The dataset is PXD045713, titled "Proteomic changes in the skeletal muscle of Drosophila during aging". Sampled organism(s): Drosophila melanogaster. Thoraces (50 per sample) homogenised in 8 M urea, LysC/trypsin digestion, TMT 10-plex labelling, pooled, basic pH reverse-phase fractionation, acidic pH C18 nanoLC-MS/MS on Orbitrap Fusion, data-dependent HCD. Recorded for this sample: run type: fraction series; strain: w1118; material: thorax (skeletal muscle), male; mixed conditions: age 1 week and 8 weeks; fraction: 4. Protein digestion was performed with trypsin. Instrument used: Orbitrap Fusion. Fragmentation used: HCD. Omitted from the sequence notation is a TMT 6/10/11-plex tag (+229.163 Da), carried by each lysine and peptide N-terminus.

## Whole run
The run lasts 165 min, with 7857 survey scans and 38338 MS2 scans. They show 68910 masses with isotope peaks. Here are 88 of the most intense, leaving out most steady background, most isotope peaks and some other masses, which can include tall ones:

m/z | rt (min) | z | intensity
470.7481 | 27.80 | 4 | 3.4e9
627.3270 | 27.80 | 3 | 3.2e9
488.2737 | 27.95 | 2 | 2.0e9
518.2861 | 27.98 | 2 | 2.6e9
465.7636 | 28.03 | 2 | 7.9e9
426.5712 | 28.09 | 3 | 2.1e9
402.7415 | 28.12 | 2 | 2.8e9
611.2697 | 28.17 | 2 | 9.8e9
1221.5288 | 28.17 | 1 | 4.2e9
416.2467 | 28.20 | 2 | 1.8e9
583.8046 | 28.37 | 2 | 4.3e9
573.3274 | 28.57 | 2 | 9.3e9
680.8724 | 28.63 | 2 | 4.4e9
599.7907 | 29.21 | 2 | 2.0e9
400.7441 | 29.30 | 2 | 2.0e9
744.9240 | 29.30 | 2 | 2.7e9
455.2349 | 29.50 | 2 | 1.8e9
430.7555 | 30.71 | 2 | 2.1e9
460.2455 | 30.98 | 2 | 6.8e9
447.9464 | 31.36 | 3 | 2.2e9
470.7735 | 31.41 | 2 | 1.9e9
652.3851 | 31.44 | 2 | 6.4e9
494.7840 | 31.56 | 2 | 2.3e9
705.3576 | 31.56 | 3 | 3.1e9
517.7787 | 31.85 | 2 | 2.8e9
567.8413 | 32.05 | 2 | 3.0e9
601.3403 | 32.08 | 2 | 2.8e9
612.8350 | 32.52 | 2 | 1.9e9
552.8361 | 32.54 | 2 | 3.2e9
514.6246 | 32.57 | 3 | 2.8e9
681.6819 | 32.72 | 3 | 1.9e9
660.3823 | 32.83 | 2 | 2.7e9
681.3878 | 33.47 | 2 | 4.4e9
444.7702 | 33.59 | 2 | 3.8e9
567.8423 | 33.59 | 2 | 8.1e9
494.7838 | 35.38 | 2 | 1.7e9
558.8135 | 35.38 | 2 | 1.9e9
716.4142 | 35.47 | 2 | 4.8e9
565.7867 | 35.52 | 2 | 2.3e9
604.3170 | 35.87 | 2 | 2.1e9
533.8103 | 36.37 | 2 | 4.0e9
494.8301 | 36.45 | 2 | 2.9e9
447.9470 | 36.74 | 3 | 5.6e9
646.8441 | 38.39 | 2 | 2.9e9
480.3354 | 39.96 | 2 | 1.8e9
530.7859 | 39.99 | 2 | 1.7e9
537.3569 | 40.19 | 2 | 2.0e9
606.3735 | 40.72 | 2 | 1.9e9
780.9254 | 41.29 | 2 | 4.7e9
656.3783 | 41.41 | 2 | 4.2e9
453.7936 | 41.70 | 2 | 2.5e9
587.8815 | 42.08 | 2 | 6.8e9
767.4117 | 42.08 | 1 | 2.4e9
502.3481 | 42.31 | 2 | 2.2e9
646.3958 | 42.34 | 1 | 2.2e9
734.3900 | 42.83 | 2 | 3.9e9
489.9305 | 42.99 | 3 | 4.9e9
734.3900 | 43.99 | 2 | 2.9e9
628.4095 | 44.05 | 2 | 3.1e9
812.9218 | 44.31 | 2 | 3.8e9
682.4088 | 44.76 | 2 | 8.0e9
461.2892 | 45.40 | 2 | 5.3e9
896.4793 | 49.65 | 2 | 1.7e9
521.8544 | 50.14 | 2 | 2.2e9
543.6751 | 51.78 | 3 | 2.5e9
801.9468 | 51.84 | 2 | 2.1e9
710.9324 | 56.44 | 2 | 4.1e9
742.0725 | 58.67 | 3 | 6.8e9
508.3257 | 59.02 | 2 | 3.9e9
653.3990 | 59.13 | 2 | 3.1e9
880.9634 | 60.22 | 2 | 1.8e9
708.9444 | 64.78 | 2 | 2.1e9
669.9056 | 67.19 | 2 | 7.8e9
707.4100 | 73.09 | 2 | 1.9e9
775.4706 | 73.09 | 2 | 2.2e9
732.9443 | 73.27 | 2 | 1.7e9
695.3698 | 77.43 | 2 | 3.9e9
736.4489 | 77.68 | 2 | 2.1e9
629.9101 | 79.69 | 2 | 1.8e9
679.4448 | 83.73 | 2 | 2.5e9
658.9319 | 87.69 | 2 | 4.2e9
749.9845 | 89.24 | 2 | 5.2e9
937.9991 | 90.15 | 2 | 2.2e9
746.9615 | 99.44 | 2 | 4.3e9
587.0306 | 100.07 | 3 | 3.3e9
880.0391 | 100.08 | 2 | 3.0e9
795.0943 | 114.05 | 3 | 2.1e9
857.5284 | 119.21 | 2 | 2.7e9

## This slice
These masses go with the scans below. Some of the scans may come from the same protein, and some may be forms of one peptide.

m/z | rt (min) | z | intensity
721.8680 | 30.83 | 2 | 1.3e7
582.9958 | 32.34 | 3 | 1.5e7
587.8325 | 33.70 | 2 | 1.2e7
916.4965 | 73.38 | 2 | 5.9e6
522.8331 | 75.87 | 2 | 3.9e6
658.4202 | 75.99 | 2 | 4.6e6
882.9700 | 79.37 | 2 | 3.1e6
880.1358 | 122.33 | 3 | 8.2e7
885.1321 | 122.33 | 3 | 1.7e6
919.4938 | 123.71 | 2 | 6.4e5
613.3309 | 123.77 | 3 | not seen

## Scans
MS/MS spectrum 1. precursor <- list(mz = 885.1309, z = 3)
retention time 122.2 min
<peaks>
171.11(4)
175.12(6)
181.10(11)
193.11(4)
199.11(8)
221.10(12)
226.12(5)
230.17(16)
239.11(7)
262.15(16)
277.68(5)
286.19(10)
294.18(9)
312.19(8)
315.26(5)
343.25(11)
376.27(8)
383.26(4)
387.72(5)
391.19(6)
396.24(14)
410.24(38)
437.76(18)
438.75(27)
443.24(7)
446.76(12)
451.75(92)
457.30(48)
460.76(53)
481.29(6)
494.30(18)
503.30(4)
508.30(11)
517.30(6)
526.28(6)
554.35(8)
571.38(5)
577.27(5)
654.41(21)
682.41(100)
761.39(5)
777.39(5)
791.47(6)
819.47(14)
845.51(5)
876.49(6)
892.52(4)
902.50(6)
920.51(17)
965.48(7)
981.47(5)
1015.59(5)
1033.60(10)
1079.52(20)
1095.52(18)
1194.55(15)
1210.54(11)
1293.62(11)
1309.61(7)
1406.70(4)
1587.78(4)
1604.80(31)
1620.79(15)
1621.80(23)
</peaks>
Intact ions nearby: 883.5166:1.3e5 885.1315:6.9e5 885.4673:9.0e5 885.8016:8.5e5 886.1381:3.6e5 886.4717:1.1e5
Ions assigned: y_1+ 175.12; y_2+ 262.15; y_3+ 391.19; y_4+ 577.27; y_6+ 777.39; y_8+ 981.47; y_9+ 1095.52; y_10+ 1210.54; y_11+ 1309.61; y_14+ 1620.79; b_1+ 343.25; b_2+ 457.30; b_3+ 554.35; b_4+ 682.41; b_5+ 819.47; b_5++ 410.24; b_6+ 920.51; b_6++ 460.76; b_7+ 1033.60; b_7++ 517.30; b_6-H2O+ 902.50; b_6-H2O++ 451.75; b_7-H2O+ 1015.59; b_7-H2O++ 508.30; a_1+ 315.26; a_4+ 654.41; a_5+ 791.47; a_6+ 892.52; PT-CO internal 171.11; PT-H2O internal 181.10; PT internal 199.11; HT-H2O internal 221.10; PQ internal 226.12; HT internal 239.11; TIP-H2O internal 294.18; TIP internal 312.19; PTLVD internal 526.28; tag ion 230.17; y_14+ isotope 1621.80
Assignment: LNPQHTIPTLVDNGFSIWESR
Posterior probability: 99%
From: Glutathione S-transferase D2 (GstD2, Q9VG98) (or a close relative)

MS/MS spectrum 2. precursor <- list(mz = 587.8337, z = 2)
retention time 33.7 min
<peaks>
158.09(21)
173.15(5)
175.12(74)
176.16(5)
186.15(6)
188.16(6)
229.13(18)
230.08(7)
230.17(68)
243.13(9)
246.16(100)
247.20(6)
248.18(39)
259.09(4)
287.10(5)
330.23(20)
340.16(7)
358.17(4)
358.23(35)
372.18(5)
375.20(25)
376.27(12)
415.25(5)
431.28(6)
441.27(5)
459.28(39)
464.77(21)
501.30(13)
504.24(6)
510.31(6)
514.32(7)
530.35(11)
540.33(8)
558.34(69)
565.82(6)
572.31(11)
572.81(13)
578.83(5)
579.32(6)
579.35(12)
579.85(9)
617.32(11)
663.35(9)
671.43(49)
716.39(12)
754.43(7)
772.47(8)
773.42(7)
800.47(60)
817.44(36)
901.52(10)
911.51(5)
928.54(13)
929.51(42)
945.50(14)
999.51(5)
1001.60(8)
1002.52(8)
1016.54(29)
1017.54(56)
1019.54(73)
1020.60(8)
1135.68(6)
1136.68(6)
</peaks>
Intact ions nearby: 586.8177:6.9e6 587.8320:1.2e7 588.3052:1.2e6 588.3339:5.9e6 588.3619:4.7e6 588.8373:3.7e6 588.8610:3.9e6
Ions assigned: y_1+ 175.12; y_2+ 246.16; y_3+ 375.20; y_4+ 504.24; y_5+ 617.32; y_6+ 716.39; y_7+ 817.44; b_1+ 358.23; b_2+ 459.28; b_3+ 558.34; b_4+ 671.43; b_5+ 800.47; b_6+ 929.51; y_1-NH3+ 158.09; y_2-NH3+ 229.13; y_3-NH3+ 358.17; b_2-H2O+ 441.27; b_3-H2O+ 540.33; b_6-H2O+ 911.51; a_1+ 330.23; a_2+ 431.28; a_3+ 530.35; a_5+ 772.47; a_6+ 901.52; precursor-H2O++ 578.83; precursor-NH3++ 579.32; LE internal 243.13; EE internal 259.09; LEE internal 372.18; tag ion 230.17
Assignment: QTVLEEAR
Posterior probability: 99%
From: Tyrosine 3-monooxygenase (ple, P18459)

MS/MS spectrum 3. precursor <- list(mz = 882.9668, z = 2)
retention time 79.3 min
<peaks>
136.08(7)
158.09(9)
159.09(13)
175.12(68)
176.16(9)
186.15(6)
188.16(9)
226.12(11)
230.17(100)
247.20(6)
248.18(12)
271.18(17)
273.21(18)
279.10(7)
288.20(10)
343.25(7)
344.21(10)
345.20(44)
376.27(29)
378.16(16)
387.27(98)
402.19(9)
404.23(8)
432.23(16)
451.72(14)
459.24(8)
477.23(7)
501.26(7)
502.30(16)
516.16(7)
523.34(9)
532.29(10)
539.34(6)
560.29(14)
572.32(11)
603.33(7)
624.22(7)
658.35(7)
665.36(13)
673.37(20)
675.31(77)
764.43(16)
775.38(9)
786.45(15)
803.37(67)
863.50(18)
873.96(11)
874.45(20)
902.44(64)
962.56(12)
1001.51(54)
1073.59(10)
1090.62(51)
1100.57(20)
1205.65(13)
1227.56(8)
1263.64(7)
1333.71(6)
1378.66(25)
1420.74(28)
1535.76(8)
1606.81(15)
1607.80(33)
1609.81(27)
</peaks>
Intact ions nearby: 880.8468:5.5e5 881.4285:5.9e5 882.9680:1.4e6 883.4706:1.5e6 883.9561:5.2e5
Ions assigned: y_1+ 175.12; y_2+ 288.20; y_3+ 387.27; y_4+ 502.30; y_5+ 665.36; y_6+ 764.43; y_7+ 863.50; y_8+ 962.56; y_9+ 1090.62; y_10+ 1205.65; y_10++ 603.33; y_11+ 1333.71; y_12+ 1420.74; b_1+ 345.20; b_2+ 432.23; b_3+ 560.29; b_4+ 675.31; b_5+ 803.37; b_6+ 902.44; b_7+ 1001.51; b_8+ 1100.57; b_9+ 1263.64; b_10+ 1378.66; y_1-NH3+ 158.09; y_2-NH3+ 271.18; y_9-NH3+ 1073.59; y_11-H2O++ 658.35; a_2+ 404.23; a_3+ 532.29; a_5+ 775.38; precursor-H2O++ 873.96; precursor-NH3++ 874.45; YD internal 279.10; VYD internal 378.16; VVYD internal 477.23; immonium Y 136.08; tag ion 230.17
Assignment: DSQDQVVVYDVLR
Posterior probability: 99%
From: WD repeat-containing protein 48 homolog (Uaf1, Q1LZ08)

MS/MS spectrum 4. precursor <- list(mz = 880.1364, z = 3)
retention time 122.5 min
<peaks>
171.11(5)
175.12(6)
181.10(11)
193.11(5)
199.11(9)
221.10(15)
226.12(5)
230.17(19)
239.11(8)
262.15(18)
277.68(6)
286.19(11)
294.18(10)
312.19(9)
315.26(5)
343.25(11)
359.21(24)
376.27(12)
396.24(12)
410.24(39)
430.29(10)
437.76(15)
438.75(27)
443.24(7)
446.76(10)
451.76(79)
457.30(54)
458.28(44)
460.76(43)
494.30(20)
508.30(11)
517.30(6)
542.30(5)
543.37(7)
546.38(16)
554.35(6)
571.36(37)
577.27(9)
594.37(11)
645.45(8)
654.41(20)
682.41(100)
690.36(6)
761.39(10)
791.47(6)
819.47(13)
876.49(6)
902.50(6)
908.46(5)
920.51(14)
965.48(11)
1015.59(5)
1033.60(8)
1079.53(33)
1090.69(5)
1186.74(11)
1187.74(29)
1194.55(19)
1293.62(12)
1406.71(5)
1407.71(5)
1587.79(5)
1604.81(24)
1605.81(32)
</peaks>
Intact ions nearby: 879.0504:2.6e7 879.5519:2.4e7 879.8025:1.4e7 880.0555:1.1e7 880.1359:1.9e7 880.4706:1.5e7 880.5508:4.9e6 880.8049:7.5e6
Ions assigned: y_1+ 175.12; y_2+ 262.15; y_4+ 577.27; y_5+ 690.36; y_6+ 761.39; y_7+ 908.46; y_8+ 965.48; y_9+ 1079.53; y_10+ 1194.55; y_11+ 1293.62; y_12+ 1406.71; y_14+ 1604.81; b_1+ 343.25; b_2+ 457.30; b_3+ 554.35; b_4+ 682.41; b_5+ 819.47; b_5++ 410.24; b_6+ 920.51; b_6++ 460.76; b_7+ 1033.60; b_7++ 517.30; y_14-NH3+ 1587.79; b_6-H2O+ 902.50; b_6-H2O++ 451.76; b_7-H2O+ 1015.59; b_7-H2O++ 508.30; a_1+ 315.26; a_4+ 654.41; a_5+ 791.47; PT-CO internal 171.11; PT-H2O internal 181.10; PT internal 199.11; HT-H2O internal 221.10; PQ internal 226.12; HT internal 239.11; TIP-H2O internal 294.18; TIP internal 312.19; tag ion 230.17; y_12+ isotope 1407.71; y_14+ isotope 1605.81
Assignment: INPQHTIPTLVDNGFALWESR as its M+1 isotope
Posterior probability: 90%
From: Glutathione S-transferase D1 (GstD1, P20432) (or a close relative)

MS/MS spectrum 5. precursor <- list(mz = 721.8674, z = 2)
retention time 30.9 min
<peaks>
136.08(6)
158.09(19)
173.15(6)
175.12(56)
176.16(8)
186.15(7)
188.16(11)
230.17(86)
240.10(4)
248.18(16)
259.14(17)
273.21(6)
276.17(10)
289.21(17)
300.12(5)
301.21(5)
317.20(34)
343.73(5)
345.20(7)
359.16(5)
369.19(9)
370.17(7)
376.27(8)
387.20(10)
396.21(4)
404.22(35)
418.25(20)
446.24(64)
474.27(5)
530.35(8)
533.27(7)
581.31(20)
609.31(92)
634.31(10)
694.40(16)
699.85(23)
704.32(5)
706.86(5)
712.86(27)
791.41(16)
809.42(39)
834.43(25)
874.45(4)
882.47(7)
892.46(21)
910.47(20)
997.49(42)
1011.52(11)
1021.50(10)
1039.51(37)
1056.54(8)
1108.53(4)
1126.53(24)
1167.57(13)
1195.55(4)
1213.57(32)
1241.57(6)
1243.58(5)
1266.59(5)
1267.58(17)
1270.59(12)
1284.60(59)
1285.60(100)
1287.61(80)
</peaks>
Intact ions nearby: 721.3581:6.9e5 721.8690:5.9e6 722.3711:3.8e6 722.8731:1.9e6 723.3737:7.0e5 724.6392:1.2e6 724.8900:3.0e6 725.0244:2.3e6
Ions assigned: y_1+ 175.12; y_2+ 276.17; y_3+ 404.22; y_4+ 533.27; y_5+ 634.31; y_7+ 834.43; y_8+ 997.49; y_9+ 1126.53; b_1+ 317.20; b_2+ 446.24; b_3+ 609.31; b_5+ 809.42; b_6+ 910.47; b_7+ 1039.51; b_8+ 1167.57; y_1-NH3+ 158.09; y_2-NH3+ 259.14; y_3-NH3+ 387.20; y_6-NH3+ 704.32; y_9-H2O+ 1108.53; b_5-H2O+ 791.41; b_6-H2O+ 892.46; b_7-H2O+ 1021.50; a_1+ 289.21; a_2+ 418.25; a_3+ 581.31; a_6+ 882.47; a_7+ 1011.52; precursor-H2O++ 712.86; TEQ internal 359.16; immonium Y 136.08; tag ion 230.17
Assignment: SEYISTEQTR
Posterior probability: 99%
From: RNA polymerase II-associated factor 1 homolog (atms, Q9VN55)

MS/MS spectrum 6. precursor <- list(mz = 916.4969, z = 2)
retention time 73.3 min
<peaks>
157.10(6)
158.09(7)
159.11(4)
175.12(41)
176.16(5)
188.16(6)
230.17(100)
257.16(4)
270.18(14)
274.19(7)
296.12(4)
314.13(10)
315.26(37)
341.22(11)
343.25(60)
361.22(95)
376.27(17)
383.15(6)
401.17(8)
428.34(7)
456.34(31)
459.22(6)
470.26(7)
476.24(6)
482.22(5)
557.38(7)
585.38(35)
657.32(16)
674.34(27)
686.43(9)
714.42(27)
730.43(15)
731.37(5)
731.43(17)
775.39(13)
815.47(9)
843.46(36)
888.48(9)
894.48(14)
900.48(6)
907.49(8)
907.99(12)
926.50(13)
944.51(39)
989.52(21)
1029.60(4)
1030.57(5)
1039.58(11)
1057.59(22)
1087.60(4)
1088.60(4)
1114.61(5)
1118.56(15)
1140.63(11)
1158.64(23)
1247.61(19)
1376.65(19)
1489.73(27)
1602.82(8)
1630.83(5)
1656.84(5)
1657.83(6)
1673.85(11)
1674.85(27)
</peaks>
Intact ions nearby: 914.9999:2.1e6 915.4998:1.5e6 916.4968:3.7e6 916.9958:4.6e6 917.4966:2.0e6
Ions assigned: y_1+ 175.12; y_2+ 274.19; y_3+ 361.22; y_4+ 476.24; y_6+ 674.34; y_7+ 775.39; y_8+ 888.48; y_9+ 989.52; y_10+ 1118.56; y_11+ 1247.61; y_12+ 1376.65; y_13+ 1489.73; b_1+ 343.25; b_2+ 456.34; b_3+ 585.38; b_4+ 714.42; b_5+ 843.46; b_6+ 944.51; b_7+ 1057.59; b_8+ 1158.64; y_1-NH3+ 158.09; y_2-NH3+ 257.16; y_4-NH3+ 459.22; y_6-NH3+ 657.32; b_6-H2O+ 926.50; b_7-H2O+ 1039.58; b_8-H2O+ 1140.63; a_1+ 315.26; a_2+ 428.34; a_3+ 557.38; a_4+ 686.43; a_5+ 815.47; a_7+ 1029.60; precursor-H2O++ 907.49; PTD-H2O internal 296.12; PTD internal 314.13; PTDS internal 401.17; tag ion 230.17; precursor-H2O++ isotope 907.99
Assignment: LLEEETLTPTDSVR
Posterior probability: 99%
From: RNA polymerase II-associated factor 1 homolog (atms, Q9VN55)

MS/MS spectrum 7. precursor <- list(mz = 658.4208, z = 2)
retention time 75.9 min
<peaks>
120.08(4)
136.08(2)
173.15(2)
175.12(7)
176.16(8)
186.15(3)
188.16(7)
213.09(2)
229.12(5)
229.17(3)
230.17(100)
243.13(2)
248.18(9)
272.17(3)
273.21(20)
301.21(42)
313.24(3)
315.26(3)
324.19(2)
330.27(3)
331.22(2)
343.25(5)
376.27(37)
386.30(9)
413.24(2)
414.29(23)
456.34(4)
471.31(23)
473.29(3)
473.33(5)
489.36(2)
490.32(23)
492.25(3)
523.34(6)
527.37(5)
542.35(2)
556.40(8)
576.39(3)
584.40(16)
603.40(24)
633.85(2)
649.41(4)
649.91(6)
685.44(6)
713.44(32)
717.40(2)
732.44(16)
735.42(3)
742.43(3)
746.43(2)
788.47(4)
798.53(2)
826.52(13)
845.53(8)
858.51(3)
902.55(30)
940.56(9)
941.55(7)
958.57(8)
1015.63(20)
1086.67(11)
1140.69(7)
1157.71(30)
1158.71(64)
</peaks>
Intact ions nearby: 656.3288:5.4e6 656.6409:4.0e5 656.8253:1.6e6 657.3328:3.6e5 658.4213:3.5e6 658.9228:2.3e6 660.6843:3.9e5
Ions assigned: y_1+ 376.27; y_2+ 490.32; y_3+ 603.40; y_4+ 732.44; y_5+ 845.53; y_6+ 902.55; y_7+ 1015.63; b_1+ 301.21; b_2+ 414.29; b_3+ 471.31; b_4+ 584.40; b_5+ 713.44; b_6+ 826.52; b_7+ 940.56; y_2-NH3+ 473.29; a_1+ 273.21; a_2+ 386.30; a_4+ 556.40; a_5+ 685.44; a_6+ 798.53; precursor-H2O++ 649.41; precursor-NH3++ 649.91; LE internal 243.13; LGLE internal 413.24; tag ion 230.17
Assignment: ALGLELNK
Posterior probability: 99%
From: Glutathione S-transferase D2 (GstD2, Q9VG98) (or a close relative)

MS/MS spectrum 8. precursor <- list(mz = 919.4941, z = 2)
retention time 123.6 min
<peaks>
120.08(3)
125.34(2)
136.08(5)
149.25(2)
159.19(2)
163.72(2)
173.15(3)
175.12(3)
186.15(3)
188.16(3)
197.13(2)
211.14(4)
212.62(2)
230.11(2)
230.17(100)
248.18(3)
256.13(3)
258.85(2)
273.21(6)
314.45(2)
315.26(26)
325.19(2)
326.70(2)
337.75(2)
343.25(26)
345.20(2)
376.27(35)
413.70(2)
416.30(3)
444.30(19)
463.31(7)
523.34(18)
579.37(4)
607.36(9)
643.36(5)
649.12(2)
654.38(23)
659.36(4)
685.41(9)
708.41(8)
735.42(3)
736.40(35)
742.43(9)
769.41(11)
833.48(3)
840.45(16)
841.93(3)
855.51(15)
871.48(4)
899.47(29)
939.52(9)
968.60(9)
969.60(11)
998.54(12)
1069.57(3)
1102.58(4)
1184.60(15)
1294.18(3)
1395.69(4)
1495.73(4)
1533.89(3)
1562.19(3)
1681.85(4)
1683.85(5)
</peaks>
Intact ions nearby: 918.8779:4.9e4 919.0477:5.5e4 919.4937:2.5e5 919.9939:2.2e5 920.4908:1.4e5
Ions assigned: y_1+ 376.27; y_2+ 523.34; y_3+ 654.38; y_4+ 769.41; y_5+ 840.45; y_6+ 939.52; y_7+ 1102.58; y_10+ 1495.73; b_1+ 343.25; b_2+ 444.30; b_3+ 607.36; b_4+ 736.40; b_5+ 899.47; b_6+ 998.54; b_7+ 1069.57; b_8+ 1184.60; a_1+ 315.26; a_2+ 416.30; a_3+ 579.37; a_4+ 708.41; a_5+ 871.48; immonium F 120.08; immonium Y 136.08; tag ion 230.17
Assignment: LTYEYVADMFK
Posterior probability: 99%
From: Nuclear pore complex protein Nup133 (Nup133, Q9VCW3)

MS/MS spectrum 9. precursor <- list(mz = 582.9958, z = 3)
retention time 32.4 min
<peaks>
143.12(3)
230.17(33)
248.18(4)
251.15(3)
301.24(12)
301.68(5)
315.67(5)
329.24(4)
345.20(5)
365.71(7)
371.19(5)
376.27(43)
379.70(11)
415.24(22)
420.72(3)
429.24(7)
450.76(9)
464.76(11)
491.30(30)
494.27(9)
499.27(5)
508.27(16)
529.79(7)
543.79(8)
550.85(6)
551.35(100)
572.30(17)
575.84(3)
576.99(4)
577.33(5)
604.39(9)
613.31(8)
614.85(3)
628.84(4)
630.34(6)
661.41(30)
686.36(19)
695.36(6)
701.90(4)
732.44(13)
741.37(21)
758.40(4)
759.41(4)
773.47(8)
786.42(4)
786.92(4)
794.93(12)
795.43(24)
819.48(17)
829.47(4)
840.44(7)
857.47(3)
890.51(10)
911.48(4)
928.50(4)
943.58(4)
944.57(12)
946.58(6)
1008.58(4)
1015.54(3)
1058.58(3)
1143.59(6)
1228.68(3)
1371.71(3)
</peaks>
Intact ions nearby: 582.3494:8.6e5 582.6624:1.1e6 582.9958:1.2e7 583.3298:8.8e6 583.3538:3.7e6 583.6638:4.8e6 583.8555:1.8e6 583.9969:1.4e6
Ions assigned: y_1+ 376.27; y_2+ 491.30; y_3+ 604.39; y_4+ 661.41; y_5+ 732.44; y_6+ 819.48; y_7+ 890.51; y_11++ 701.90; b_1+ 345.20; b_2++ 251.15; b_3+ 630.34; b_3++ 315.67; b_4+ 758.40; b_4++ 379.70; b_5+ 857.47; b_5++ 429.24; b_6+ 928.50; b_6++ 464.76; b_7+ 1015.54; b_7++ 508.27; b_8++ 543.79; b_9+ 1143.59; b_9++ 572.30; b_10++ 628.84; b_11+ 1371.71; b_11++ 686.36; y_10-H2O++ 614.85; b_3-NH3+ 613.31; b_4-NH3+ 741.37; b_4-NH3++ 371.19; b_5-NH3+ 840.44; b_5-NH3++ 420.72; b_6-NH3+ 911.48; b_7-H2O++ 499.27; a_5+ 829.47; precursor-H2O+++ 576.99; precursor-NH3+++ 577.33; tag ion 230.17
Assignment: DREQVASAGLDK
Posterior probability: 99%
From: WD repeat-containing protein 48 homolog (Uaf1, Q1LZ08)

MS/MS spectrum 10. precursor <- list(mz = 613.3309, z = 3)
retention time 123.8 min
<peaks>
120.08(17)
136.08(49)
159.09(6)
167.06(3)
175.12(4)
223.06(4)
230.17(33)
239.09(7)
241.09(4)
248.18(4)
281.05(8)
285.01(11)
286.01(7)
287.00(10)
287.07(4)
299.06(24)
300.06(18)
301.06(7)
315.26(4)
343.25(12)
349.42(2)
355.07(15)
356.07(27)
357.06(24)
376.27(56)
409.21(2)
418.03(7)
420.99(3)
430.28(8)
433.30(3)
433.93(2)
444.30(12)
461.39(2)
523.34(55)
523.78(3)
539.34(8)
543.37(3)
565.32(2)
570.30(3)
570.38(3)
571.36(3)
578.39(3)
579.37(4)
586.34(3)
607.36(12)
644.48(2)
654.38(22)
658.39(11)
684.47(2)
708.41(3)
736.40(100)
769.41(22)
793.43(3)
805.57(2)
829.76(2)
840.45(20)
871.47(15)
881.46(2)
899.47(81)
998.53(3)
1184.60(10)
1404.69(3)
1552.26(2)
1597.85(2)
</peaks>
The same neutral mass as scan 8, in a different charge state and at about the same time. The peaks in common include that scan's b_5+, b_6+, b_8+, y_1+, y_2+, y_3+, y_4+ and y_5+.
Ions assigned: y_1+ 376.27; y_2+ 523.34; y_3+ 654.38; y_4+ 769.41; y_5+ 840.45; b_1+ 343.25; b_2+ 444.30; b_3+ 607.36; b_4+ 736.40; b_5+ 899.47; b_6+ 998.53; b_8+ 1184.60; b_5-H2O+ 881.46; a_1+ 315.26; a_3+ 579.37; a_4+ 708.41; a_5+ 871.47; immonium F 120.08; immonium Y 136.08; tag ion 230.17
Assignment: LTYEYVADMFK
Posterior probability: 99%
From: Nuclear pore complex protein Nup133 (Nup133, Q9VCW3)

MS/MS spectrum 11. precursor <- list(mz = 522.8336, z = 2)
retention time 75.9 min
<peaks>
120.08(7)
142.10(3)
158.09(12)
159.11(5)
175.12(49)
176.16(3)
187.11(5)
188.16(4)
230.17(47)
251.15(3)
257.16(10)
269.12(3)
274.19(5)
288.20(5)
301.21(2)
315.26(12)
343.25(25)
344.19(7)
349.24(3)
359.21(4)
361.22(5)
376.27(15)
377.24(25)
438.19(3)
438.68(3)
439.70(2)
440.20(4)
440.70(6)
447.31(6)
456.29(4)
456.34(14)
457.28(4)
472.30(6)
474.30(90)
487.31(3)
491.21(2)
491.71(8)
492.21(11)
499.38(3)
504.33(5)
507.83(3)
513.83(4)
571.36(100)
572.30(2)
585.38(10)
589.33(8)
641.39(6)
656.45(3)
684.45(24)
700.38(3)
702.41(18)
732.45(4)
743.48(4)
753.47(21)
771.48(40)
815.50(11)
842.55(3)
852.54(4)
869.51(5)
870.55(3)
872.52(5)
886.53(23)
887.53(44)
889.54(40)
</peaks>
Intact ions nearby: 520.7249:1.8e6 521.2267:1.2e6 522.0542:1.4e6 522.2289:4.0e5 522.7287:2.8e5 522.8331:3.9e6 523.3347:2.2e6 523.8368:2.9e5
Ions assigned: y_1+ 175.12; y_2+ 274.19; y_3+ 361.22; y_4+ 474.30; y_5+ 589.33; y_6+ 702.41; b_1+ 343.25; b_2+ 456.34; b_3+ 571.36; b_4+ 684.45; b_5+ 771.48; b_6+ 870.55; y_1-NH3+ 158.09; y_2-NH3+ 257.16; y_3-NH3+ 344.19; y_4-H2O+ 456.29; y_4-NH3+ 457.28; y_5-NH3+ 572.30; b_5-H2O+ 753.47; b_6-H2O+ 852.54; a_1+ 315.26; a_4+ 656.45; a_5+ 743.48; a_6+ 842.55; precursor-H2O++ 513.83; SV-CO internal 159.11; SV internal 187.11; tag ion 230.17
Assignment: LIDISVR
Posterior probability: 99%
From: Nuclear pore complex protein Nup133 (Nup133, Q9VCW3)

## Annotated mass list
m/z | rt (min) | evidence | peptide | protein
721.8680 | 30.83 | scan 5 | SEYISTEQTR | atms
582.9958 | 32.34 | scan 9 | DREQVASAGLDK | Uaf1
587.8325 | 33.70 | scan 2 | QTVLEEAR | ple
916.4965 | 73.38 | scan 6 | LLEEETLTPTDSVR | atms
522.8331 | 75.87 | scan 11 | LIDISVR | Nup133
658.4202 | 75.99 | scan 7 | ALGLELNK | GstD2 (or a close relative)
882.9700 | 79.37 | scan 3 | DSQDQVVVYDVLR | Uaf1
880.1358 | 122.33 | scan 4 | INPQHTIPTLVDNGFALWESR as its M+1 isotope | GstD1 (or a close relative)
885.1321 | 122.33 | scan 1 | LNPQHTIPTLVDNGFSIWESR | GstD2 (or a close relative)
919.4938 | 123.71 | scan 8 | LTYEYVADMFK | Nup133
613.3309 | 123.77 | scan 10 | LTYEYVADMFK | Nup133

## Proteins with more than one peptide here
- Scans 1 and 7: 2 peptides of Glutathione S-transferase D2 (GstD2, Q9VG98). These scans cover residues 21-28 and 46-66 of its 215 residues. Each could also come from a close relative.
- Scans 3 and 9: 2 peptides of WD repeat-containing protein 48 homolog (Uaf1, Q1LZ08). These scans cover residues 126-137 and 371-383 of its 668 residues.
- Scans 5 and 6: 2 peptides of RNA polymerase II-associated factor 1 homolog (atms, Q9VN55). These scans cover residues 106-119 and 133-142 of its 538 residues.
- Scans 8, 10 and 11: 2 peptides of Nuclear pore complex protein Nup133 (Nup133, Q9VCW3). These scans cover residues 828-834 and 1183-1193 of its 1200 residues.